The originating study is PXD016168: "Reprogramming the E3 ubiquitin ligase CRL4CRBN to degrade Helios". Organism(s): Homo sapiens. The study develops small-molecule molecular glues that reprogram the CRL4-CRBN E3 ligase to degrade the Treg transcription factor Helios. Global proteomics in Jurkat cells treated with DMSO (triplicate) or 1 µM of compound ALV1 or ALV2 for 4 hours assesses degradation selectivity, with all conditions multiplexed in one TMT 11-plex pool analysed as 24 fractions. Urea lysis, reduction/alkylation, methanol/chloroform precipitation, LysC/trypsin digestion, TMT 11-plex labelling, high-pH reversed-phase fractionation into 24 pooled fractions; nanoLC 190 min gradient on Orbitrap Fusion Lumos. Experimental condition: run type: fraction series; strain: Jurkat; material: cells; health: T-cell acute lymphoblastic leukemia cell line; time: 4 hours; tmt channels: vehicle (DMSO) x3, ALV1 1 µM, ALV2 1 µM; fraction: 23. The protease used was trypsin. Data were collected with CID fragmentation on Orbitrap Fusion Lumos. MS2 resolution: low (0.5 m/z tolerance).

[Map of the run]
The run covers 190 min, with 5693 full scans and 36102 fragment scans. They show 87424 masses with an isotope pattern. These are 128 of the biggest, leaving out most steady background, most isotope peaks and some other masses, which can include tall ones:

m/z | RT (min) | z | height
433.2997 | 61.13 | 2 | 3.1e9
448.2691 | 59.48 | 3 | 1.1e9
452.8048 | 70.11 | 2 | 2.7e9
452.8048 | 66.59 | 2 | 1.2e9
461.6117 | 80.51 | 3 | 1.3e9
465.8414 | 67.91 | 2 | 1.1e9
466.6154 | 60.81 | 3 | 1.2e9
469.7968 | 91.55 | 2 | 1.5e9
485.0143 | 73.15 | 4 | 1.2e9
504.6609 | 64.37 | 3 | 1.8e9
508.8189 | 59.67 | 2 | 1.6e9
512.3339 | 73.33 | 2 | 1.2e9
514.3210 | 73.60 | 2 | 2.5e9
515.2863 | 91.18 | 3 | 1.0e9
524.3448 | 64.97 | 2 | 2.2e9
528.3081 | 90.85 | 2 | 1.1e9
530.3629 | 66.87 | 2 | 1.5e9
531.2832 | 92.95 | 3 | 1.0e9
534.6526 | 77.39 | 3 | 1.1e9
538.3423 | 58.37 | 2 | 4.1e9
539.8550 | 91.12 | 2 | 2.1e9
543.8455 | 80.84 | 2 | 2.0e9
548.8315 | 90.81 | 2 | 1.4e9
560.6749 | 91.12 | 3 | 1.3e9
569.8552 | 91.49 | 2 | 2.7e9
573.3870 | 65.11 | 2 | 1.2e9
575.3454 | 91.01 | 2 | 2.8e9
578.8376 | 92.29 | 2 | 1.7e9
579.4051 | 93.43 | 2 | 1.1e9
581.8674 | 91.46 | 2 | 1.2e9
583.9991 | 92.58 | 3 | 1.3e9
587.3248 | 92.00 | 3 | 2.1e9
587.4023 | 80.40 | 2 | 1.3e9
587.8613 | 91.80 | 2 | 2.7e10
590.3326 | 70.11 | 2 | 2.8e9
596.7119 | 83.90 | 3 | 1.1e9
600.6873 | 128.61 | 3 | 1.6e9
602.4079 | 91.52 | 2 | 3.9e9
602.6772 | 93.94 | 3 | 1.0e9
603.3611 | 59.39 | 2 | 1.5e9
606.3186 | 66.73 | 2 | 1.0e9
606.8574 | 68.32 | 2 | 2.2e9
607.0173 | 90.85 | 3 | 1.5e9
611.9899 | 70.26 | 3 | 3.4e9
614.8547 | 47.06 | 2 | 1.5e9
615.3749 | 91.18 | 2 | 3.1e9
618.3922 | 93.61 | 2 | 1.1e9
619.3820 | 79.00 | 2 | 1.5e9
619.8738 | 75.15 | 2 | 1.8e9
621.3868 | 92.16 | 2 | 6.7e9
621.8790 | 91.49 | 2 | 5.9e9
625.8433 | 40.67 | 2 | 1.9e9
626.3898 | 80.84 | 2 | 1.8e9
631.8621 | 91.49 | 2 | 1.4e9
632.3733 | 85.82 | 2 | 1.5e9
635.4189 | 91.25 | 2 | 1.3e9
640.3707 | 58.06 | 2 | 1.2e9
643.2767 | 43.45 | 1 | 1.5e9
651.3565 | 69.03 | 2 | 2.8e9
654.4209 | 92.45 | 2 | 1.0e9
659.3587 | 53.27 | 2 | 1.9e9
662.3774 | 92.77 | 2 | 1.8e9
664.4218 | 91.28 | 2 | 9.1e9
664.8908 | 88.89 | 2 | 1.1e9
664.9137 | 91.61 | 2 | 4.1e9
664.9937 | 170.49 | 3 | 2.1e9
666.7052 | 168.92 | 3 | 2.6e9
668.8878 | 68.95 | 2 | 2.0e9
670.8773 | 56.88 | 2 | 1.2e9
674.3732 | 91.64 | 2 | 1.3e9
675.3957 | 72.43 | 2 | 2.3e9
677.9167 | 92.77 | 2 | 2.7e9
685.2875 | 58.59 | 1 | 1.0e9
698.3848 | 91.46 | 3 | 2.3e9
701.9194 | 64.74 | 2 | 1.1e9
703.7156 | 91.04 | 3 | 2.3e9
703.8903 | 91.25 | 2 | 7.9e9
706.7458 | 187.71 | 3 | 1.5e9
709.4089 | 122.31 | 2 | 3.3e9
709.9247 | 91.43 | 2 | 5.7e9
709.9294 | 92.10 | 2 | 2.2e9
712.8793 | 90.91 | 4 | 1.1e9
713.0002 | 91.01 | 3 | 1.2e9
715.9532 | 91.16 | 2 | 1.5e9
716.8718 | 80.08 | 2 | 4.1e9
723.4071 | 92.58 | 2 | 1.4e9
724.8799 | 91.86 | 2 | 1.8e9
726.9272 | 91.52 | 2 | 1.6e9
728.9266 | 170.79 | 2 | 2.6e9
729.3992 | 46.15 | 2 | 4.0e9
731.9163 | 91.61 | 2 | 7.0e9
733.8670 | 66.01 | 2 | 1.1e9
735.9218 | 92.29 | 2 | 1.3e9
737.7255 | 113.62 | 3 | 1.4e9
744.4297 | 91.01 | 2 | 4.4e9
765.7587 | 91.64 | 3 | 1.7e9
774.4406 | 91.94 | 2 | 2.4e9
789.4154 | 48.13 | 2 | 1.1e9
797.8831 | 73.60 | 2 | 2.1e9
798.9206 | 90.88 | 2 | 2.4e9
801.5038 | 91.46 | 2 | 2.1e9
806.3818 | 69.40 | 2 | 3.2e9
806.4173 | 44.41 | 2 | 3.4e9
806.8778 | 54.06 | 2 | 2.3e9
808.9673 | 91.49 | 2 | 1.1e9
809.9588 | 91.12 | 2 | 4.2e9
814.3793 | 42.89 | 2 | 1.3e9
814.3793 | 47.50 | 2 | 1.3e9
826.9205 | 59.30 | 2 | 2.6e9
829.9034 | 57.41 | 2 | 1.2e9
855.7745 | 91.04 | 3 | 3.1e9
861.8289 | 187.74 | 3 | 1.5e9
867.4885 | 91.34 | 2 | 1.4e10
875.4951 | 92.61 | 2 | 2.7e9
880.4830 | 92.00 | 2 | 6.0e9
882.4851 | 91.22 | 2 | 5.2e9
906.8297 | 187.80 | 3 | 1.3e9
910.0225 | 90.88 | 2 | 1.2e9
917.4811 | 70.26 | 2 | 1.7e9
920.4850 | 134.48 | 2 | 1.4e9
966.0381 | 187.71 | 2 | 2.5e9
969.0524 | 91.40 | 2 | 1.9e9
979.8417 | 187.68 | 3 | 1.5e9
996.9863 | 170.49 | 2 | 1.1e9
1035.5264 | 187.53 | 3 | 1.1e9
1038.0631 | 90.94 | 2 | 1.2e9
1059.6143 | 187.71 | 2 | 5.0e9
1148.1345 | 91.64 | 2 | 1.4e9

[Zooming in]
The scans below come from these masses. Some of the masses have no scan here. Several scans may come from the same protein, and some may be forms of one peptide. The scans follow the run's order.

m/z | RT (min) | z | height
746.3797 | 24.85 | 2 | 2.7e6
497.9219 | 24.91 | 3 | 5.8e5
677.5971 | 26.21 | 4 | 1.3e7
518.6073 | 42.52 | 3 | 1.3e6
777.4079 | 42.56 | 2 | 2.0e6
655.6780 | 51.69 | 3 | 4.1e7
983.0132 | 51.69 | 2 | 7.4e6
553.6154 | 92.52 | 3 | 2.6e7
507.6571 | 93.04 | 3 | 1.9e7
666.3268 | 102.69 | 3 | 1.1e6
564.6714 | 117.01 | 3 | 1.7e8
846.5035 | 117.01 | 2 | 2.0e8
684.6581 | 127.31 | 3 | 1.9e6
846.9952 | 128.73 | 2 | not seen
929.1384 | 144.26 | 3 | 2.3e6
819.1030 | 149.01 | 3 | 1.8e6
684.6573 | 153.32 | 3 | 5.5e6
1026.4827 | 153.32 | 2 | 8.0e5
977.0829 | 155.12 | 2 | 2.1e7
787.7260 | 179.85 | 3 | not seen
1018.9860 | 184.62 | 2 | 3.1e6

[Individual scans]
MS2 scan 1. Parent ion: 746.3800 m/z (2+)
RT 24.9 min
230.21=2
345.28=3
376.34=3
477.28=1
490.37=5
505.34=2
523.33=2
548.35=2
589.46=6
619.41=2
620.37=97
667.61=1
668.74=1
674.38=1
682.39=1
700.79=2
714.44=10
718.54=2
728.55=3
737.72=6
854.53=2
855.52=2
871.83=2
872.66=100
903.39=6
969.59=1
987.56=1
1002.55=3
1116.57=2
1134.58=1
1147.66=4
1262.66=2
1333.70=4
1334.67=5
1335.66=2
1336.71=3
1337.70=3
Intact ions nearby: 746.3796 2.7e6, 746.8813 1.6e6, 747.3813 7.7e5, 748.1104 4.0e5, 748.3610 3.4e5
Rank 1: [+229.1629]-DC[+57.0215]DPGEVNK[+229.1629] (confidence 99%)
Peak identities:
230.21=2 "n/a"
345.28=3 "b1"
376.34=3 "y1"
477.28=1 "a2"
490.37=5 "y2"
505.34=2 "b2"
523.33=2 "n/a"
548.35=2 "n/a"
589.46=6 "y3"
619.41=2 "n/a"
620.37=97 "b3"
667.61=1 "n/a"
668.74=1 "n/a"
674.38=1 "n/a"
682.39=1 "n/a"
700.79=2 "n/a"
714.44=10 "n/a"
718.54=2 "n/a"
728.55=3 "n/a"
737.72=6 "n/a"
854.53=2 "y6-H2O"
855.52=2 "y6-NH3"
871.83=2 "n/a"
872.66=100 "y6"
903.39=6 "b6"
969.59=1 "y7-H2O"
987.56=1 "n/a"
1002.55=3 "b7"
1116.57=2 "b8"
1134.58=1 "n/a"
1147.66=4 "y8"
1262.66=2 "n/a"
1333.70=4 "n/a"
1334.67=5 "n/a"
1335.66=2 "n/a"
1336.71=3 "n/a"
1337.70=3 "n/a"

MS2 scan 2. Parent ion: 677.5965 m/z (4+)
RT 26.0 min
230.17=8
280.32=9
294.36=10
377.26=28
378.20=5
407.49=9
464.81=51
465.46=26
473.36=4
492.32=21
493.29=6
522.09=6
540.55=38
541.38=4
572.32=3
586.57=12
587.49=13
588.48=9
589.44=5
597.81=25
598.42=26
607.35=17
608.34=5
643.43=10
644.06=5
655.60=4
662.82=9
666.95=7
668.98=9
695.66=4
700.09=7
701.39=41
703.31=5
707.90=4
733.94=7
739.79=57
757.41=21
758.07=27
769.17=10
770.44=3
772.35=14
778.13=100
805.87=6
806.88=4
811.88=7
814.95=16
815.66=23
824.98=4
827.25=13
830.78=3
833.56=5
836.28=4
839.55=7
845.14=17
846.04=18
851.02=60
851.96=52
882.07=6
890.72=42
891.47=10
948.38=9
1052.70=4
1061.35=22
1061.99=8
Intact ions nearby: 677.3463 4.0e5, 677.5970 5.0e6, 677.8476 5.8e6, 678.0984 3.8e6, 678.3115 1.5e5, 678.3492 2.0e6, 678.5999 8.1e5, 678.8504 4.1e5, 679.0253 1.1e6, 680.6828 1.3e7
Rank 1: [+229.1629]-K[+229.1629]PEDNENLDDK[+229.1629]DDDTTR (confidence 99%)
Peak identities:
230.17=8 "n/a"
280.32=9 "n/a"
294.36=10 "b1^2"
377.26=28 "y3"
378.20=5 "y3 iso1"
407.49=9 "b3^2"
464.81=51 "b4^2"
465.46=26 "n/a"
473.36=4 "n/a"
492.32=21 "y4"
493.29=6 "y4 iso1"
522.09=6 "b5^2"
540.55=38 "y7^2"
541.38=4 "n/a"
572.32=3 "n/a"
586.57=12 "b6^2"
587.49=13 "b1"
588.48=9 "n/a"
589.44=5 "n/a"
597.81=25 "y8^2"
598.42=26 "n/a"
607.35=17 "y5"
608.34=5 "y5 iso1"
643.43=10 "b7^2"
644.06=5 "n/a"
655.60=4 "y9^2"
662.82=9 "b11^3"
666.95=7 "n/a"
668.98=9 "n/a"
695.66=4 "n/a"
700.09=7 "b8^2"
701.39=41 "b12^3"
703.31=5 "n/a"
707.90=4 "n/a"
733.94=7 "n/a"
739.79=57 "b13^3"
757.41=21 "b9^2"
758.07=27 "n/a"
769.17=10 "y11^2"
770.44=3 "n/a"
772.35=14 "n/a"
778.13=100 "b14^3"
805.87=6 "n/a"
806.88=4 "n/a"
811.88=7 "n/a"
814.95=16 "b10^2"
815.66=23 "n/a"
824.98=4 "n/a"
827.25=13 "n/a"
830.78=3 "n/a"
833.56=5 "y12^2"
836.28=4 "n/a"
839.55=7 "n/a"
845.14=17 "n/a"
846.04=18 "n/a"
851.02=60 "n/a"
851.96=52 "n/a"
882.07=6 "n/a"
890.72=42 "y13^2"
891.47=10 "n/a"
948.38=9 "y14^2"
1052.70=4 "n/a"
1061.35=22 "y16^2"
1061.99=8 "n/a"

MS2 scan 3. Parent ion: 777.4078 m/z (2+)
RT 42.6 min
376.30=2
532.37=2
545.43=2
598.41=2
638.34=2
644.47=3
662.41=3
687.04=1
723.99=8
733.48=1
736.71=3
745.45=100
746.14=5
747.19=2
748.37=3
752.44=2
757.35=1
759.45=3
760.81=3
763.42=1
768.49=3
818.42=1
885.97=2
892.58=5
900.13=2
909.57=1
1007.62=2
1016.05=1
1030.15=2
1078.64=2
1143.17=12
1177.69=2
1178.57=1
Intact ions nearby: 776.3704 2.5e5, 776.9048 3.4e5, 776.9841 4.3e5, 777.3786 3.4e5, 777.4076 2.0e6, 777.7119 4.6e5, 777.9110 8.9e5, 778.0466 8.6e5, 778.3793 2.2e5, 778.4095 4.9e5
Rank 1: [+229.1629]-M[+15.9949]VADEC[+57.0215]LNK[+229.1629] (confidence 90%)
Peak identities:
376.30=2 "n/a"
532.37=2 "n/a"
545.43=2 "n/a"
598.41=2 "n/a"
638.34=2 "n/a"
644.47=3 "b4-H2O"
662.41=3 "b4"
687.04=1 "n/a"
723.99=8 "n/a"
733.48=1 "n/a"
736.71=3 "n/a"
745.45=100 "y4-H2O"
746.14=5 "n/a"
747.19=2 "n/a"
748.37=3 "n/a"
752.44=2 "n/a"
757.35=1 "n/a"
759.45=3 "n/a"
760.81=3 "n/a"
763.42=1 "n/a"
768.49=3 "precursor-H2O^2"
818.42=1 "n/a"
885.97=2 "n/a"
892.58=5 "y5"
900.13=2 "n/a"
909.57=1 "n/a"
1007.62=2 "n/a"
1016.05=1 "n/a"
1030.15=2 "n/a"
1078.64=2 "n/a"
1143.17=12 "n/a"
1177.69=2 "n/a"
1178.57=1 "n/a"

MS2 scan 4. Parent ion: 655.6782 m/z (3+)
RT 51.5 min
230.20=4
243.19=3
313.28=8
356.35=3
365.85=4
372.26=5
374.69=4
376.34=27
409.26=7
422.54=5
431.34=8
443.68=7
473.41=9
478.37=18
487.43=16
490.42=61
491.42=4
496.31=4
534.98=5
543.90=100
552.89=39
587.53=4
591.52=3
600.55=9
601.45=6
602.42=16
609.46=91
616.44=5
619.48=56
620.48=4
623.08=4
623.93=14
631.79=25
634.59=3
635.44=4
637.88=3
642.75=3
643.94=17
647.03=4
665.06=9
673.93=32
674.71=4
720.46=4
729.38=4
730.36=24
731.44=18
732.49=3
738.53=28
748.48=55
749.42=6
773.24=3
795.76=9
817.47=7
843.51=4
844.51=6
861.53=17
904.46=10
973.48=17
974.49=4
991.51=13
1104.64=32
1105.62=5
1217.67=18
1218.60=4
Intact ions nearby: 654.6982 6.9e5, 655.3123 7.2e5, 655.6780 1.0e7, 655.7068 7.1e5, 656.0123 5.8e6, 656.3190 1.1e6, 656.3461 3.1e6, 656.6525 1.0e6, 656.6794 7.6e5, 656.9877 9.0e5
Rank 1: [+229.1629]-EEQNSSSLLEENK[+229.1629] (confidence 99%)
Peak identities:
230.20=4 "n/a"
243.19=3 "n/a"
313.28=8 "n/a"
356.35=3 "n/a"
365.85=4 "n/a"
372.26=5 "n/a"
374.69=4 "n/a"
376.34=27 "y1"
409.26=7 "n/a"
422.54=5 "n/a"
431.34=8 "y5^2"
443.68=7 "n/a"
473.41=9 "y2-NH3"
478.37=18 "n/a"
487.43=16 "b7-H2O^2"
490.42=61 "y2"
491.42=4 "y2 iso1"
496.31=4 "b7^2"
534.98=5 "n/a"
543.90=100 "b8-H2O^2"
552.89=39 "b8^2"
587.53=4 "n/a"
591.52=3 "n/a"
600.55=9 "b9-H2O^2"
601.45=6 "n/a"
602.42=16 "y3-NH3"
609.46=91 "b9^2"
616.44=5 "b3"
619.48=56 "y3"
620.48=4 "y3 iso1"
623.08=4 "n/a"
623.93=14 "n/a"
631.79=25 "n/a"
634.59=3 "n/a"
635.44=4 "n/a"
637.88=3 "n/a"
642.75=3 "n/a"
643.94=17 "n/a"
647.03=4 "n/a"
665.06=9 "b10-H2O^2"
673.93=32 "b10^2"
674.71=4 "n/a"
720.46=4 "n/a"
729.38=4 "b11-H2O^2"
730.36=24 "n/a"
731.44=18 "n/a"
732.49=3 "n/a"
738.53=28 "b11^2"
748.48=55 "y4"
749.42=6 "y4 iso1"
773.24=3 "n/a"
795.76=9 "b12^2"
817.47=7 "b5"
843.51=4 "y5-H2O"
844.51=6 "y5-NH3"
861.53=17 "y5"
904.46=10 "b6"
973.48=17 "b7-H2O"
974.49=4 "n/a"
991.51=13 "b7"
1104.64=32 "b8"
1105.62=5 "b8 iso1"
1217.67=18 "b9"
1218.60=4 "b9 iso1"

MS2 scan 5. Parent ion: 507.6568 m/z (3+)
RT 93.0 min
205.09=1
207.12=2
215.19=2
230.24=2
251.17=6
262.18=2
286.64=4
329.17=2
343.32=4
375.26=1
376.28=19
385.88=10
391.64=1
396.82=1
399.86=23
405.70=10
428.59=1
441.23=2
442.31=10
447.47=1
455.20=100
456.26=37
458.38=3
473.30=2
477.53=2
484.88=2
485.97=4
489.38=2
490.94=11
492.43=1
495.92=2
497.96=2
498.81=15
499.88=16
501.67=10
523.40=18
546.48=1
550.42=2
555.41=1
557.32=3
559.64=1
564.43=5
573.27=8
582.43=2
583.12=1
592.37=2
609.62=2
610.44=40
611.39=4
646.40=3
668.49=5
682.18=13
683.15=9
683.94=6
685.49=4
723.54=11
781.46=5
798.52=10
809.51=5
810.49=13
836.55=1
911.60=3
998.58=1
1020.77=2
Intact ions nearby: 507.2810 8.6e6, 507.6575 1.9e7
Rank 1: [+229.1629]-RDALLLSFK[+229.1629] (confidence 99%)
Peak identities:
205.09=1 "n/a"
207.12=2 "n/a"
215.19=2 "n/a"
230.24=2 "n/a"
251.17=6 "b2^2"
262.18=2 "y2^2"
286.64=4 "b3^2"
329.17=2 "n/a"
343.32=4 "b4^2"
375.26=1 "n/a"
376.28=19 "y1"
385.88=10 "n/a"
391.64=1 "n/a"
396.82=1 "n/a"
399.86=23 "b5^2"
405.70=10 "n/a"
428.59=1 "n/a"
441.23=2 "n/a"
442.31=10 "n/a"
447.47=1 "n/a"
455.20=100 "n/a"
456.26=37 "n/a"
458.38=3 "n/a"
473.30=2 "n/a"
477.53=2 "n/a"
484.88=2 "n/a"
485.97=4 "n/a"
489.38=2 "n/a"
490.94=11 "b7-H2O^2"
492.43=1 "n/a"
495.92=2 "n/a"
497.96=2 "n/a"
498.81=15 "n/a"
499.88=16 "b7^2"
501.67=10 "precursor-H2O^3"
523.40=18 "y2"
546.48=1 "n/a"
550.42=2 "n/a"
555.41=1 "n/a"
557.32=3 "n/a"
559.64=1 "n/a"
564.43=5 "b8-H2O^2"
573.27=8 "b8^2"
582.43=2 "n/a"
583.12=1 "n/a"
592.37=2 "n/a"
609.62=2 "n/a"
610.44=40 "y3"
611.39=4 "y3 iso1"
646.40=3 "n/a"
668.49=5 "b4-NH3"
682.18=13 "n/a"
683.15=9 "n/a"
683.94=6 "n/a"
685.49=4 "b4"
723.54=11 "y4"
781.46=5 "n/a"
798.52=10 "b5"
809.51=5 "n/a"
810.49=13 "n/a"
836.55=1 "y5"
911.60=3 "b6"
998.58=1 "n/a"
1020.77=2 "y7"

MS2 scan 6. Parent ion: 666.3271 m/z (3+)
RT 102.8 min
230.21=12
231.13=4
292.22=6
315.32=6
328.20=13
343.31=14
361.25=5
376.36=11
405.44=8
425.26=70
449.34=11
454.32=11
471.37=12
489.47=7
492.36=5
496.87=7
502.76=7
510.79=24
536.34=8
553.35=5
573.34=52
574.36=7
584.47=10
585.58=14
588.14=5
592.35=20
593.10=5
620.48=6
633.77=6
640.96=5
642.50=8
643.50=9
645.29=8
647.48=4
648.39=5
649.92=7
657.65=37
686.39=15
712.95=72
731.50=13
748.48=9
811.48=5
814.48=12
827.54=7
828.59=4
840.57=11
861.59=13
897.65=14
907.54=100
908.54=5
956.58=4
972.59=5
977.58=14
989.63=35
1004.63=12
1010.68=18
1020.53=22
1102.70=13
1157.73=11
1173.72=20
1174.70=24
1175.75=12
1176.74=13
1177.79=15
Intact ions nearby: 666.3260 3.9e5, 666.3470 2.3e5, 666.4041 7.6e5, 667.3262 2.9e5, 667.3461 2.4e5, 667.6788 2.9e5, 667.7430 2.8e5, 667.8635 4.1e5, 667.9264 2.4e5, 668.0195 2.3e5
Rank 1: [+229.1629]-ENGTM[+15.9949]EIYQLPDWR (confidence 90%)
Peak identities:
230.21=12 "n/a"
231.13=4 "n/a"
292.22=6 "n/a"
315.32=6 "n/a"
328.20=13 "n/a"
343.31=14 "y2-H2O"
361.25=5 "y2"
376.36=11 "n/a"
405.44=8 "n/a"
425.26=70 "n/a"
449.34=11 "n/a"
454.32=11 "b6^2"
471.37=12 "n/a"
489.47=7 "y7^2"
492.36=5 "n/a"
496.87=7 "n/a"
502.76=7 "n/a"
510.79=24 "b7^2"
536.34=8 "n/a"
553.35=5 "n/a"
573.34=52 "y4"
574.36=7 "y4 iso1"
584.47=10 "n/a"
585.58=14 "n/a"
588.14=5 "n/a"
592.35=20 "b8^2"
593.10=5 "n/a"
620.48=6 "n/a"
633.77=6 "n/a"
640.96=5 "n/a"
642.50=8 "n/a"
643.50=9 "n/a"
645.29=8 "n/a"
647.48=4 "b9-H2O^2"
648.39=5 "n/a"
649.92=7 "n/a"
657.65=37 "n/a"
686.39=15 "y5"
712.95=72 "b10^2"
731.50=13 "n/a"
748.48=9 "n/a"
811.48=5 "n/a"
814.48=12 "y6"
827.54=7 "n/a"
828.59=4 "n/a"
840.57=11 "n/a"
861.59=13 "n/a"
897.65=14 "n/a"
907.54=100 "b6"
908.54=5 "b6 iso1"
956.58=4 "n/a"
972.59=5 "n/a"
977.58=14 "y7"
989.63=35 "n/a"
1004.63=12 "n/a"
1010.68=18 "n/a"
1020.53=22 "b7"
1102.70=13 "n/a"
1157.73=11 "n/a"
1173.72=20 "n/a"
1174.70=24 "n/a"
1175.75=12 "n/a"
1176.74=13 "n/a"
1177.79=15 "n/a"

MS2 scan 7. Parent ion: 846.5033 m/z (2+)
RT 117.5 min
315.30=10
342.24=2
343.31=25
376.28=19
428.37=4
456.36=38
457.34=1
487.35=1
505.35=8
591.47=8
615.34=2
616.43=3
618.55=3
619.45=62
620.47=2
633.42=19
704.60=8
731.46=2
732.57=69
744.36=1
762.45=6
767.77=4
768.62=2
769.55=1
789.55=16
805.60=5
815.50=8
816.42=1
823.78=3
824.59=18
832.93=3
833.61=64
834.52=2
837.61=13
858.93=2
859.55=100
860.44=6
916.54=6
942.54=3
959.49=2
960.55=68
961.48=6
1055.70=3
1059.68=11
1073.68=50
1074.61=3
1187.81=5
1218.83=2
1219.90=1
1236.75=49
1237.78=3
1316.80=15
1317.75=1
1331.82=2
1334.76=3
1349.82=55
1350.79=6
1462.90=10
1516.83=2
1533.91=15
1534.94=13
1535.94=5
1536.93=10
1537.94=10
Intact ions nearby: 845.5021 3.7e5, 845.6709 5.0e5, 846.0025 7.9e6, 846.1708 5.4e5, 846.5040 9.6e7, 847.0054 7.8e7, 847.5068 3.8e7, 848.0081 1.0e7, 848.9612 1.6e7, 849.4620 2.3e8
Rank 1: [+229.1629]-ILYLTPEQEK[+229.1629] (confidence 99%)
Peak identities:
315.30=10 "a1"
342.24=2 "n/a"
343.31=25 "b1"
376.28=19 "y1"
428.37=4 "a2"
456.36=38 "b2"
457.34=1 "b2 iso1"
487.35=1 "y2-H2O"
505.35=8 "y2"
591.47=8 "a3"
615.34=2 "n/a"
616.43=3 "y3-NH3"
618.55=3 "n/a"
619.45=62 "b3"
620.47=2 "b3 iso1"
633.42=19 "y3"
704.60=8 "a4"
731.46=2 "n/a"
732.57=69 "b4"
744.36=1 "n/a"
762.45=6 "y4"
767.77=4 "n/a"
768.62=2 "n/a"
769.55=1 "n/a"
789.55=16 "n/a"
805.60=5 "a5"
815.50=8 "b5-H2O"
816.42=1 "b5-H2O iso1"
823.78=3 "n/a"
824.59=18 "n/a"
832.93=3 "n/a"
833.61=64 "b5"
834.52=2 "b5 iso1"
837.61=13 "precursor-H2O^2"
858.93=2 "n/a"
859.55=100 "y5"
860.44=6 "y5 iso1"
916.54=6 "n/a"
942.54=3 "y6-H2O"
959.49=2 "n/a"
960.55=68 "y6"
961.48=6 "y6 iso1"
1055.70=3 "y7-H2O"
1059.68=11 "b7"
1073.68=50 "y7"
1074.61=3 "y7 iso1"
1187.81=5 "b8"
1218.83=2 "n/a"
1219.90=1 "n/a"
1236.75=49 "y8"
1237.78=3 "y8 iso1"
1316.80=15 "b9"
1317.75=1 "b9 iso1"
1331.82=2 "y9-H2O"
1334.76=3 "n/a"
1349.82=55 "y9"
1350.79=6 "y9 iso1"
1462.90=10 "n/a"
1516.83=2 "n/a"
1533.91=15 "n/a"
1534.94=13 "n/a"
1535.94=5 "n/a"
1536.93=10 "n/a"
1537.94=10 "n/a"

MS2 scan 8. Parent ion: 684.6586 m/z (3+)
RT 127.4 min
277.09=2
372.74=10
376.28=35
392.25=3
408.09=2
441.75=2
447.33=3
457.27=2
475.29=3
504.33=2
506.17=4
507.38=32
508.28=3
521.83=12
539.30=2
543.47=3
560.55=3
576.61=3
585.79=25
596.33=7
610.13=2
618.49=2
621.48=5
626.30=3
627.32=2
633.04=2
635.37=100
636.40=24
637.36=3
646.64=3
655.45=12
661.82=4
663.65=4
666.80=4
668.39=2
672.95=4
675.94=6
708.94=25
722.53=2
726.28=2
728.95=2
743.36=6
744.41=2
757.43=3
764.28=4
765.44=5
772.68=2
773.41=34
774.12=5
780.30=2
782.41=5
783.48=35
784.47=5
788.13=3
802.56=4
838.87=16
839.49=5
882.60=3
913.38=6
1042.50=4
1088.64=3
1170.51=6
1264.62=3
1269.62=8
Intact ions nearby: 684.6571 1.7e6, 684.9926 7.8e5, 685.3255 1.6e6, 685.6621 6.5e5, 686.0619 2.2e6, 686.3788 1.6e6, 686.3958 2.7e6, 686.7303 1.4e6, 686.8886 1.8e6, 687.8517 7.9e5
Rank 1: [+229.1629]-MEM[+15.9949]EM[+15.9949]EQVFEMK[+229.1629] (confidence 45%); [+229.1629]-M[+15.9949]EMEM[+15.9949]EQVFEMK[+229.1629] (confidence 40%); [+229.1629]-M[+15.9949]EM[+15.9949]EMEQVFEMK[+229.1629] (confidence 15%)
The doubt is over which residue is modified.
Peak identities for the leading candidate:
277.09=2 "n/a"
372.74=10 "n/a"
376.28=35 "y1"
392.25=3 "y4^2"
408.09=2 "n/a"
441.75=2 "y5^2"
447.33=3 "n/a"
457.27=2 "n/a"
475.29=3 "n/a"
504.33=2 "n/a"
506.17=4 "n/a"
507.38=32 "y2"
508.28=3 "y2 iso1"
521.83=12 "b6^2"
539.30=2 "n/a"
543.47=3 "n/a"
560.55=3 "n/a"
576.61=3 "n/a"
585.79=25 "b7^2"
596.33=7 "n/a"
610.13=2 "n/a"
618.49=2 "n/a"
621.48=5 "n/a"
626.30=3 "n/a"
627.32=2 "n/a"
633.04=2 "n/a"
635.37=100 "b8^2"
636.40=24 "y3"
637.36=3 "n/a"
646.64=3 "n/a"
655.45=12 "n/a"
661.82=4 "n/a"
663.65=4 "n/a"
666.80=4 "n/a"
668.39=2 "n/a"
672.95=4 "n/a"
675.94=6 "n/a"
708.94=25 "n/a"
722.53=2 "n/a"
726.28=2 "n/a"
728.95=2 "n/a"
743.36=6 "n/a"
744.41=2 "n/a"
757.43=3 "n/a"
764.28=4 "n/a"
765.44=5 "y4-H2O"
772.68=2 "n/a"
773.41=34 "b10^2"
774.12=5 "n/a"
780.30=2 "n/a"
782.41=5 "n/a"
783.48=35 "y4"
784.47=5 "y4 iso1"
788.13=3 "n/a"
802.56=4 "n/a"
838.87=16 "b11^2"
839.49=5 "n/a"
882.60=3 "y5"
913.38=6 "b5"
1042.50=4 "b6"
1088.64=3 "n/a"
1170.51=6 "b7"
1264.62=3 "n/a"
1269.62=8 "b8"

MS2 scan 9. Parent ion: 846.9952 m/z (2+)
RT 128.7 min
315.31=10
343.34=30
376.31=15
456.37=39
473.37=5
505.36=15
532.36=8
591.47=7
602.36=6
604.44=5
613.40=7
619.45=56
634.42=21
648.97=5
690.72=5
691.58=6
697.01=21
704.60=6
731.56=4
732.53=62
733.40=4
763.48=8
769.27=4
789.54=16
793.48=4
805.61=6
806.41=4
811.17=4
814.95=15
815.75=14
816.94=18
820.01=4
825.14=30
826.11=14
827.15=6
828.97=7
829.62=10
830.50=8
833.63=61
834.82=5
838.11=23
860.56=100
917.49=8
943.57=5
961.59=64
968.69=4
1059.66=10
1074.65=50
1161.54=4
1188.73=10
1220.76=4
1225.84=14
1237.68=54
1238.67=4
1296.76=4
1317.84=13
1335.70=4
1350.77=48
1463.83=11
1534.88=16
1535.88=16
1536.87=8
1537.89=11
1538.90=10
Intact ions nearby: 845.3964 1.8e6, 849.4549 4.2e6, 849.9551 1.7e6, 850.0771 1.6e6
Against scan 7, the neutral mass is about 0.98 Da heavier. Shared peaks include scan 7's b1, b2, b3, b4, b5, b7, y1 and y2.
Rank 1: [+229.1629]-ILYLTPEQ[+0.9840]EK[+229.1629] (confidence 99%)
Peak identities:
315.31=10 "a1"
343.34=30 "b1"
376.31=15 "y1"
456.37=39 "b2"
473.37=5 "n/a"
505.36=15 "y2"
532.36=8 "n/a"
591.47=7 "a3"
602.36=6 "n/a"
604.44=5 "n/a"
613.40=7 "n/a"
619.45=56 "b3"
634.42=21 "y3"
648.97=5 "n/a"
690.72=5 "n/a"
691.58=6 "n/a"
697.01=21 "n/a"
704.60=6 "a4"
731.56=4 "n/a"
732.53=62 "b4"
733.40=4 "b4 iso1"
763.48=8 "y4"
769.27=4 "n/a"
789.54=16 "n/a"
793.48=4 "n/a"
805.61=6 "a5"
806.41=4 "n/a"
811.17=4 "n/a"
814.95=15 "n/a"
815.75=14 "n/a"
816.94=18 "n/a"
820.01=4 "n/a"
825.14=30 "n/a"
826.11=14 "n/a"
827.15=6 "n/a"
828.97=7 "n/a"
829.62=10 "n/a"
830.50=8 "n/a"
833.63=61 "b5"
834.82=5 "b5 iso1"
838.11=23 "precursor-H2O^2"
860.56=100 "y5"
917.49=8 "n/a"
943.57=5 "y6-H2O"
961.59=64 "y6"
968.69=4 "n/a"
1059.66=10 "b7"
1074.65=50 "y7"
1161.54=4 "n/a"
1188.73=10 "b8"
1220.76=4 "y8-NH3"
1225.84=14 "n/a"
1237.68=54 "y8"
1238.67=4 "y8 iso1"
1296.76=4 "n/a"
1317.84=13 "b9"
1335.70=4 "n/a"
1350.77=48 "y9"
1463.83=11 "n/a"
1534.88=16 "n/a"
1535.88=16 "n/a"
1536.87=8 "n/a"
1537.89=11 "n/a"
1538.90=10 "n/a"

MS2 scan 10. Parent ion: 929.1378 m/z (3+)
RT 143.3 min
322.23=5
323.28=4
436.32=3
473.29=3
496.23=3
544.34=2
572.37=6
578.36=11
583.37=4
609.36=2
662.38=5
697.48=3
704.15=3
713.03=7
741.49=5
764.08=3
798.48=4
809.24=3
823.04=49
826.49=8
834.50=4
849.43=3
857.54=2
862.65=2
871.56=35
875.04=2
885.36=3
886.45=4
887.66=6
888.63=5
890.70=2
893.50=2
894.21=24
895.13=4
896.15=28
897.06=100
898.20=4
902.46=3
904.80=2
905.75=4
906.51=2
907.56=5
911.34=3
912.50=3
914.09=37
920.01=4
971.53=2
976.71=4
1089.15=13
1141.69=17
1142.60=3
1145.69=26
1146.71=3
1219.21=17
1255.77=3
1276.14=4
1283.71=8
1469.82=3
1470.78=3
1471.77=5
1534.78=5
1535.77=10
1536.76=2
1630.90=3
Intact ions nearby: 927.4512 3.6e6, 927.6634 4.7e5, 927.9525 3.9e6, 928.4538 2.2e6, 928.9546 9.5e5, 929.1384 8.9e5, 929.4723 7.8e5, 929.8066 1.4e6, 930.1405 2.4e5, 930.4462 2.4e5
Rank 1: [+229.1629]-ENVPENSRPATGYPLPPQIFNES (confidence 98%)
Peak identities:
322.23=5 "n/a"
323.28=4 "n/a"
436.32=3 "n/a"
473.29=3 "b2"
496.23=3 "y4"
544.34=2 "a3"
572.37=6 "b3"
578.36=11 "b8^2"
583.37=4 "n/a"
609.36=2 "y5"
662.38=5 "b10^2"
697.48=3 "n/a"
704.15=3 "n/a"
713.03=7 "b11^2"
741.49=5 "b12^2"
764.08=3 "n/a"
798.48=4 "b5"
809.24=3 "n/a"
823.04=49 "b13^2"
826.49=8 "n/a"
834.50=4 "y7"
849.43=3 "n/a"
857.54=2 "n/a"
862.65=2 "n/a"
871.56=35 "b14^2"
875.04=2 "n/a"
885.36=3 "n/a"
886.45=4 "n/a"
887.66=6 "n/a"
888.63=5 "n/a"
890.70=2 "n/a"
893.50=2 "n/a"
894.21=24 "y16^2"
895.13=4 "n/a"
896.15=28 "n/a"
897.06=100 "n/a"
898.20=4 "n/a"
902.46=3 "n/a"
904.80=2 "n/a"
905.75=4 "n/a"
906.51=2 "n/a"
907.56=5 "n/a"
911.34=3 "n/a"
912.50=3 "n/a"
914.09=37 "n/a"
920.01=4 "n/a"
971.53=2 "n/a"
976.71=4 "b16^2"
1089.15=13 "b18^2"
1141.69=17 "y10"
1142.60=3 "y10 iso1"
1145.69=26 "b19^2"
1146.71=3 "n/a"
1219.21=17 "b20^2"
1255.77=3 "n/a"
1276.14=4 "b21^2"
1283.71=8 "n/a"
1469.82=3 "n/a"
1470.78=3 "n/a"
1471.77=5 "n/a"
1534.78=5 "n/a"
1535.77=10 "n/a"
1536.76=2 "n/a"
1630.90=3 "y15"

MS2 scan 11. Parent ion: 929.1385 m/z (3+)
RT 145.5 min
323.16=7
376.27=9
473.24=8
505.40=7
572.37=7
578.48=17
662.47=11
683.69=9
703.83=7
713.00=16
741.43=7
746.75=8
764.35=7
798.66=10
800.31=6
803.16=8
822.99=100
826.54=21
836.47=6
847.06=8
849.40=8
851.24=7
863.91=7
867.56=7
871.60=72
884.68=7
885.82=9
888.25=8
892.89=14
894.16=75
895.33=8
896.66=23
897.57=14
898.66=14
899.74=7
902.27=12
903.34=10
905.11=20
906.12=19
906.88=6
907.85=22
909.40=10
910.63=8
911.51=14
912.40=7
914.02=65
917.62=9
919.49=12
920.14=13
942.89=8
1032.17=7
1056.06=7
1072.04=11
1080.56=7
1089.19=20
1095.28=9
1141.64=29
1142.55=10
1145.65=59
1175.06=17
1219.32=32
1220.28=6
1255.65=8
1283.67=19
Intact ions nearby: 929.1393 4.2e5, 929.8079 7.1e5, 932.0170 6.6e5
Same precursor as scan 10, but 2 min later. The peaks in common include scan 10's b12^2, b13^2, b14^2, b18^2, b19^2, b20^2, y10 and y16^2.
Rank 1: [+229.1629]-ENVPENSRPATGYPLPPQIFNES (confidence 99%)
Peak identities:
323.16=7 "n/a"
376.27=9 "n/a"
473.24=8 "b2"
505.40=7 "n/a"
572.37=7 "b3"
578.48=17 "b8^2"
662.47=11 "b10^2"
683.69=9 "n/a"
703.83=7 "b11-H2O^2"
713.00=16 "b11^2"
741.43=7 "b12^2"
746.75=8 "n/a"
764.35=7 "n/a"
798.66=10 "n/a"
800.31=6 "n/a"
803.16=8 "n/a"
822.99=100 "b13^2"
826.54=21 "n/a"
836.47=6 "n/a"
847.06=8 "n/a"
849.40=8 "n/a"
851.24=7 "n/a"
863.91=7 "n/a"
867.56=7 "n/a"
871.60=72 "b14^2"
884.68=7 "n/a"
885.82=9 "n/a"
888.25=8 "n/a"
892.89=14 "n/a"
894.16=75 "y16^2"
895.33=8 "n/a"
896.66=23 "n/a"
897.57=14 "n/a"
898.66=14 "n/a"
899.74=7 "n/a"
902.27=12 "n/a"
903.34=10 "n/a"
905.11=20 "n/a"
906.12=19 "n/a"
906.88=6 "n/a"
907.85=22 "n/a"
909.40=10 "n/a"
910.63=8 "n/a"
911.51=14 "n/a"
912.40=7 "n/a"
914.02=65 "n/a"
917.62=9 "n/a"
919.49=12 "n/a"
920.14=13 "n/a"
942.89=8 "n/a"
1032.17=7 "n/a"
1056.06=7 "n/a"
1072.04=11 "n/a"
1080.56=7 "n/a"
1089.19=20 "b18^2"
1095.28=9 "n/a"
1141.64=29 "y10"
1142.55=10 "y10 iso1"
1145.65=59 "b19^2"
1175.06=17 "n/a"
1219.32=32 "b20^2"
1220.28=6 "n/a"
1255.65=8 "n/a"
1283.67=19 "n/a"

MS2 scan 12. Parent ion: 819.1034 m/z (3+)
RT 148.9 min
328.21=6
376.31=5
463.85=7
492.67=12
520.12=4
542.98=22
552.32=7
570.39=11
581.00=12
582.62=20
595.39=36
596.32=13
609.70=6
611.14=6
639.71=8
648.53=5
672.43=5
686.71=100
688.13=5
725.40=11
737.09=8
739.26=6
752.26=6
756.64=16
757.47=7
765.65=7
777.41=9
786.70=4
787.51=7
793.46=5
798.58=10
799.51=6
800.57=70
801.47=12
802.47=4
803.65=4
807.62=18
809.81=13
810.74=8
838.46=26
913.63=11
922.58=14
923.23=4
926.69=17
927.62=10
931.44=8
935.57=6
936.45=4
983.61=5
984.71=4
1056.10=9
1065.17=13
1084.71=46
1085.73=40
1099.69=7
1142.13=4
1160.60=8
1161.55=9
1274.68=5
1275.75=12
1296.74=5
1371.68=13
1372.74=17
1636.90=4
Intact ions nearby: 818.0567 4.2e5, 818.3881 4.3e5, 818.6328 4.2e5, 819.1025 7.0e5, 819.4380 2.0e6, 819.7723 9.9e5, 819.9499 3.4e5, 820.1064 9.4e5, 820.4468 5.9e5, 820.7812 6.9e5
Rank 1: [+229.1629]-AVAVWGIGTPGGPQDPQPGLTAH (confidence 99%)
Peak identities:
328.21=6 "y3"
376.31=5 "n/a"
463.85=7 "b7^2"
492.67=12 "n/a"
520.12=4 "n/a"
542.98=22 "b9^2"
552.32=7 "n/a"
570.39=11 "b4"
581.00=12 "y11^2"
582.62=20 "n/a"
595.39=36 "y6"
596.32=13 "y6 iso1"
609.70=6 "n/a"
611.14=6 "b11-H2O^2"
639.71=8 "b12-H2O^2"
648.53=5 "b12^2"
672.43=5 "n/a"
686.71=100 "y14^2"
688.13=5 "b13-H2O^2"
725.40=11 "n/a"
737.09=8 "y15^2"
739.26=6 "n/a"
752.26=6 "n/a"
756.64=16 "b5 or y16-H2O^2"
757.47=7 "n/a"
765.65=7 "y16^2"
777.41=9 "n/a"
786.70=4 "n/a"
787.51=7 "n/a"
793.46=5 "n/a"
798.58=10 "n/a"
799.51=6 "n/a"
800.57=70 "n/a"
801.47=12 "n/a"
802.47=4 "n/a"
803.65=4 "n/a"
807.62=18 "n/a"
809.81=13 "n/a"
810.74=8 "n/a"
838.46=26 "n/a"
913.63=11 "n/a"
922.58=14 "n/a"
923.23=4 "n/a"
926.69=17 "b7"
927.62=10 "b7 iso1"
931.44=8 "b17^2"
935.57=6 "y9"
936.45=4 "y9 iso1"
983.61=5 "b8"
984.71=4 "n/a"
1056.10=9 "n/a"
1065.17=13 "n/a"
1084.71=46 "b9"
1085.73=40 "b9 iso1"
1099.69=7 "n/a"
1142.13=4 "n/a"
1160.60=8 "y11"
1161.55=9 "n/a"
1274.68=5 "y13"
1275.75=12 "n/a"
1296.74=5 "n/a"
1371.68=13 "y14"
1372.74=17 "n/a"
1636.90=4 "n/a"

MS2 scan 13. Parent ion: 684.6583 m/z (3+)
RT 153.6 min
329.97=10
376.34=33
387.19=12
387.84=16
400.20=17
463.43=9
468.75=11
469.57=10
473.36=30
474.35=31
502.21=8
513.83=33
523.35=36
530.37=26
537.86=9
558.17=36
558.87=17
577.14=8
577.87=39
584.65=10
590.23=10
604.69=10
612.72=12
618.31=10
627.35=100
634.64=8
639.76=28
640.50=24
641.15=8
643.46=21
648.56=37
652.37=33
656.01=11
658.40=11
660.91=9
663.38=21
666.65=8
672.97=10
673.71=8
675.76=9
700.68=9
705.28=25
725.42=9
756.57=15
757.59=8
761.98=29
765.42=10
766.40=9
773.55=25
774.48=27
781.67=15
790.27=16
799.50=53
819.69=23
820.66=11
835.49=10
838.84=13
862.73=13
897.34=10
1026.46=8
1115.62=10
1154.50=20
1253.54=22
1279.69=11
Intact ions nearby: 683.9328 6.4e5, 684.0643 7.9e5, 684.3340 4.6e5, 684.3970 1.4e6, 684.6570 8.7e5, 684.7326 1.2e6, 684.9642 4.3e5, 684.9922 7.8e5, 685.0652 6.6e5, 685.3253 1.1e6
Rank 1: [+229.1629]-MEM[+15.9949]EMEQVFEM[+15.9949]K[+229.1629] (confidence 85%); [+229.1629]-M[+15.9949]EMEMEQVFEM[+15.9949]K[+229.1629] (confidence 10%)
The doubt is over which residue is modified.
Peak identities for the leading candidate:
329.97=10 "n/a"
376.34=33 "y1"
387.19=12 "n/a"
387.84=16 "n/a"
400.20=17 "y4^2"
463.43=9 "n/a"
468.75=11 "n/a"
469.57=10 "n/a"
473.36=30 "n/a"
474.35=31 "n/a"
502.21=8 "n/a"
513.83=33 "y6^2 or b6^2"
523.35=36 "y2"
530.37=26 "n/a"
537.86=9 "n/a"
558.17=36 "n/a"
558.87=17 "n/a"
577.14=8 "n/a"
577.87=39 "b7^2"
584.65=10 "n/a"
590.23=10 "n/a"
604.69=10 "n/a"
612.72=12 "n/a"
618.31=10 "b8-H2O^2"
627.35=100 "b8^2"
634.64=8 "n/a"
639.76=28 "n/a"
640.50=24 "n/a"
641.15=8 "n/a"
643.46=21 "n/a"
648.56=37 "n/a"
652.37=33 "y3"
656.01=11 "n/a"
658.40=11 "n/a"
660.91=9 "n/a"
663.38=21 "n/a"
666.65=8 "n/a"
672.97=10 "n/a"
673.71=8 "n/a"
675.76=9 "n/a"
700.68=9 "n/a"
705.28=25 "n/a"
725.42=9 "n/a"
756.57=15 "b10-H2O^2"
757.59=8 "n/a"
761.98=29 "n/a"
765.42=10 "b10^2"
766.40=9 "n/a"
773.55=25 "n/a"
774.48=27 "n/a"
781.67=15 "n/a"
790.27=16 "n/a"
799.50=53 "y4"
819.69=23 "n/a"
820.66=11 "n/a"
835.49=10 "n/a"
838.84=13 "b11^2"
862.73=13 "n/a"
897.34=10 "b5"
1026.46=8 "b6"
1115.62=10 "n/a"
1154.50=20 "b7"
1253.54=22 "b8"
1279.69=11 "n/a"

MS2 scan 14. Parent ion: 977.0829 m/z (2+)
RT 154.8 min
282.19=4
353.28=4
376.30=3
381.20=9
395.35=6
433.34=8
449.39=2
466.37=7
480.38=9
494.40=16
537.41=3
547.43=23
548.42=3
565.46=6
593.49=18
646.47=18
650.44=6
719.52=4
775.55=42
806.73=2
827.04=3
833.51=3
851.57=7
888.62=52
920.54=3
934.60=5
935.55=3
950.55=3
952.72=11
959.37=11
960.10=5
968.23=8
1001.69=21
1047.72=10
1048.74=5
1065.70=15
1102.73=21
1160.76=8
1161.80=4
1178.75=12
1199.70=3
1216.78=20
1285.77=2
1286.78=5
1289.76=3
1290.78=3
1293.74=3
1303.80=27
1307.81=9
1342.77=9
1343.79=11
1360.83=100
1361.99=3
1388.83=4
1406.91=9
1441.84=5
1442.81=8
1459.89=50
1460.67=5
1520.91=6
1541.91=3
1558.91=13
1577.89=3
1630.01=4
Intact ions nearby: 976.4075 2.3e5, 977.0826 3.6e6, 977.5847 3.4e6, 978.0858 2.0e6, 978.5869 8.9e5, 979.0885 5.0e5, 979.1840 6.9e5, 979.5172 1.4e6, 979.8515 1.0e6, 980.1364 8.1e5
Rank 1: LPLAVVGSNTIIEVNGK[+229.1629] (confidence 99%)
Peak identities:
282.19=4 "n/a"
353.28=4 "n/a"
376.30=3 "y1"
381.20=9 "n/a"
395.35=6 "b4"
433.34=8 "y2"
449.39=2 "n/a"
466.37=7 "a5"
480.38=9 "n/a"
494.40=16 "b5"
537.41=3 "n/a"
547.43=23 "y3"
548.42=3 "y3 iso1"
565.46=6 "a6"
593.49=18 "b6"
646.47=18 "y4"
650.44=6 "b7"
719.52=4 "b8-H2O"
775.55=42 "y5"
806.73=2 "n/a"
827.04=3 "n/a"
833.51=3 "b9-H2O"
851.57=7 "b9"
888.62=52 "y6"
920.54=3 "y16^2"
934.60=5 "b10-H2O"
935.55=3 "n/a"
950.55=3 "n/a"
952.72=11 "b10"
959.37=11 "n/a"
960.10=5 "n/a"
968.23=8 "precursor-H2O^2"
1001.69=21 "y7"
1047.72=10 "b11-H2O"
1048.74=5 "n/a"
1065.70=15 "b11"
1102.73=21 "y8"
1160.76=8 "b12-H2O"
1161.80=4 "n/a"
1178.75=12 "b12"
1199.70=3 "y9-NH3"
1216.78=20 "y9"
1285.77=2 "y10-H2O"
1286.78=5 "y10-NH3"
1289.76=3 "b13-H2O"
1290.78=3 "b13-NH3"
1293.74=3 "n/a"
1303.80=27 "y10"
1307.81=9 "b13"
1342.77=9 "y11-H2O"
1343.79=11 "y11-NH3"
1360.83=100 "y11"
1361.99=3 "y11 iso1"
1388.83=4 "b14-H2O"
1406.91=9 "b14"
1441.84=5 "y12-H2O"
1442.81=8 "y12-NH3"
1459.89=50 "y12"
1460.67=5 "n/a"
1520.91=6 "b15"
1541.91=3 "y13-NH3"
1558.91=13 "y13"
1577.89=3 "b16"
1630.01=4 "y14"

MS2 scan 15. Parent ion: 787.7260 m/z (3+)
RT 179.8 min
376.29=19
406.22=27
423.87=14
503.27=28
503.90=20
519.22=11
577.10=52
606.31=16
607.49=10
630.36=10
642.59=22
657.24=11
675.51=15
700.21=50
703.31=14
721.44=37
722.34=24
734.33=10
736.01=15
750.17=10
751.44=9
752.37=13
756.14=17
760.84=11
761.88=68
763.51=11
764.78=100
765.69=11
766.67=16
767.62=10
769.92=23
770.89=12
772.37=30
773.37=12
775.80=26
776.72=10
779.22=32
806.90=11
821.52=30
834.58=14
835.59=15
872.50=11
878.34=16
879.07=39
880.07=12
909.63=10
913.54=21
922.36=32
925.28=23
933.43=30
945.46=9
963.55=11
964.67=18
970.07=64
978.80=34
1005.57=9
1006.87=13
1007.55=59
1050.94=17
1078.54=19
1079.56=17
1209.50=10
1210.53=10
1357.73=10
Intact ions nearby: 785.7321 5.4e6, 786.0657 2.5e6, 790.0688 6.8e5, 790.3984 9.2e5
Rank 1: [+229.1629]-EHAPS[+27.9949]IIFMDEIDSIGSSR (confidence 35%); another sequence or form (confidence 65%)
Peak identities:
376.29=19 "n/a"
406.22=27 "y4"
423.87=14 "n/a"
503.27=28 "b7^2"
503.90=20 "n/a"
519.22=11 "y5"
577.10=52 "b8^2"
606.31=16 "y6"
607.49=10 "n/a"
630.36=10 "n/a"
642.59=22 "b9^2"
657.24=11 "n/a"
675.51=15 "n/a"
700.21=50 "b10^2"
703.31=14 "y7-H2O"
721.44=37 "y7"
722.34=24 "n/a"
734.33=10 "n/a"
736.01=15 "n/a"
750.17=10 "n/a"
751.44=9 "a5"
752.37=13 "n/a"
756.14=17 "n/a"
760.84=11 "n/a"
761.88=68 "n/a"
763.51=11 "n/a"
764.78=100 "b11^2"
765.69=11 "n/a"
766.67=16 "n/a"
767.62=10 "n/a"
769.92=23 "n/a"
770.89=12 "n/a"
772.37=30 "n/a"
773.37=12 "n/a"
775.80=26 "n/a"
776.72=10 "n/a"
779.22=32 "b5"
806.90=11 "n/a"
821.52=30 "n/a"
834.58=14 "y8"
835.59=15 "n/a"
872.50=11 "n/a"
878.34=16 "b13^2"
879.07=39 "n/a"
880.07=12 "n/a"
909.63=10 "n/a"
913.54=21 "n/a"
922.36=32 "b14^2"
925.28=23 "n/a"
933.43=30 "y17^2"
945.46=9 "n/a"
963.55=11 "y9"
964.67=18 "n/a"
970.07=64 "n/a"
978.80=34 "b15^2"
1005.57=9 "b7"
1006.87=13 "b16^2"
1007.55=59 "n/a"
1050.94=17 "b17^2"
1078.54=19 "y10"
1079.56=17 "n/a"
1209.50=10 "y11"
1210.53=10 "n/a"
1357.73=10 "n/a"

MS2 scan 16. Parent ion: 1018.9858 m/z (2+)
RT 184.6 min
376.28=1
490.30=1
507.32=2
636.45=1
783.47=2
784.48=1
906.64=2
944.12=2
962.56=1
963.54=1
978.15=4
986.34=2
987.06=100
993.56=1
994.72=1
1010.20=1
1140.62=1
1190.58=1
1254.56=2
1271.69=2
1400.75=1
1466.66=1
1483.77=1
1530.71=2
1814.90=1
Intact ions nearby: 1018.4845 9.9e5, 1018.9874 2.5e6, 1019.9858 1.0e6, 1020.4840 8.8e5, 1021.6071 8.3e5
Rank 1: [+229.1629]-M[+15.9949]EMEMEQVFEMK[+229.1629] picked at isotope +1 (confidence 40%); [+229.1629]-MEMEM[+15.9949]EQVFEMK[+229.1629] picked at isotope +1 (confidence 20%); [+229.1629]-MEM[+15.9949]EMEQVFEMK[+229.1629] picked at isotope +1 (confidence 15%); [+229.1629]-MEM[+15.9949]EMEQ[+0.9840]VFEMK[+229.1629] (confidence 10%)
Peak identities for the leading candidate:
376.28=1 "y1"
490.30=1 "n/a"
507.32=2 "y2"
636.45=1 "y3"
783.47=2 "y4"
784.48=1 "y4 iso1"
906.64=2 "n/a"
944.12=2 "n/a"
962.56=1 "n/a"
963.54=1 "n/a"
978.15=4 "n/a"
986.34=2 "n/a"
987.06=100 "n/a"
993.56=1 "n/a"
994.72=1 "n/a"
1010.20=1 "n/a"
1140.62=1 "n/a"
1190.58=1 "n/a"
1254.56=2 "n/a"
1271.69=2 "n/a"
1400.75=1 "n/a"
1466.66=1 "n/a"
1483.77=1 "n/a"
1530.71=2 "n/a"
1814.90=1 "n/a"

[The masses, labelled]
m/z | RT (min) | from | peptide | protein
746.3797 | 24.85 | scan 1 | [+229.1629]-DC[+57.0215]DPGEVNK[+229.1629] | MRPL39
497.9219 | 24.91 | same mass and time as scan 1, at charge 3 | [+229.1629]-DC[+57.0215]DPGEVNK[+229.1629] | MRPL39
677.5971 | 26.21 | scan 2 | [+229.1629]-K[+229.1629]PEDNENLDDK[+229.1629]DDDTTR | ARID4B
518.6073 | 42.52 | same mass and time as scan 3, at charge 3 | [+229.1629]-M[+15.9949]VADEC[+57.0215]LNK[+229.1629] | HTT
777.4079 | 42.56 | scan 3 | [+229.1629]-M[+15.9949]VADEC[+57.0215]LNK[+229.1629] | HTT
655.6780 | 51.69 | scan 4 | [+229.1629]-EEQNSSSLLEENK[+229.1629] | ARID4B
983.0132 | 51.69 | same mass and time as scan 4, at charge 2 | [+229.1629]-EEQNSSSLLEENK[+229.1629] | ARID4B
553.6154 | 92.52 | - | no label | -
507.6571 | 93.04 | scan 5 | [+229.1629]-RDALLLSFK[+229.1629] | CPSF1
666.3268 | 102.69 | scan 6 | [+229.1629]-ENGTM[+15.9949]EIYQLPDWR | CPSF1
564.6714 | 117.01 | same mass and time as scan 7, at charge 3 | [+229.1629]-ILYLTPEQEK[+229.1629] | ETF1
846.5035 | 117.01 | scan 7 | [+229.1629]-ILYLTPEQEK[+229.1629] | ETF1
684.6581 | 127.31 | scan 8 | [+229.1629]-MEM[+15.9949]EM[+15.9949]EQVFEMK[+229.1629] (site uncertain) | SEPTIN7
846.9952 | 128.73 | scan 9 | [+229.1629]-ILYLTPEQ[+0.9840]EK[+229.1629] | ETF1
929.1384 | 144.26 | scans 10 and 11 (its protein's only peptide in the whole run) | [+229.1629]-ENVPENSRPATGYPLPPQIFNES | SH3BGRL (rests on one peptide)
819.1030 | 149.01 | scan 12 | [+229.1629]-AVAVWGIGTPGGPQDPQPGLTAH | WDR6
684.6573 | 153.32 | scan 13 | [+229.1629]-MEM[+15.9949]EMEQVFEM[+15.9949]K[+229.1629] (site uncertain) | SEPTIN7
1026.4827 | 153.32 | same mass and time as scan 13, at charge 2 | [+229.1629]-MEM[+15.9949]EMEQVFEM[+15.9949]K[+229.1629] (site uncertain) | SEPTIN7
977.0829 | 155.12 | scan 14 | LPLAVVGSNTIIEVNGK[+229.1629] | SEPTIN7
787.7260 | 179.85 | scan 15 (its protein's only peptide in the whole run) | [+229.1629]-EHAPS[+27.9949]IIFMDEIDSIGSSR (only a guess) | PSMC5, if the peptide is right (rests on one peptide)
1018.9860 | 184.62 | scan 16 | [+229.1629]-M[+15.9949]EMEMEQVFEMK[+229.1629] picked at isotope +1 (modification uncertain) | SEPTIN7

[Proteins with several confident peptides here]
- Scans 2 and 4: 2 peptides of AT-rich interactive domain-containing protein 4B (ARID4B, Q4LE39). These scans cover residues 493-509 and 752-764 of its 1312 residues.
- Scans 5 and 6: 2 peptides of Cleavage and polyadenylation specificity factor subunit 1 (CPSF1, Q10570). These scans cover residues 91-99 and 790-803 of its 1443 residues.
- Scans 8, 13, 14 and 16: 2 peptides of Septin-7 (SEPTIN7, Q16181). These scans cover residues 244-260 and 353-364 of its 437 residues.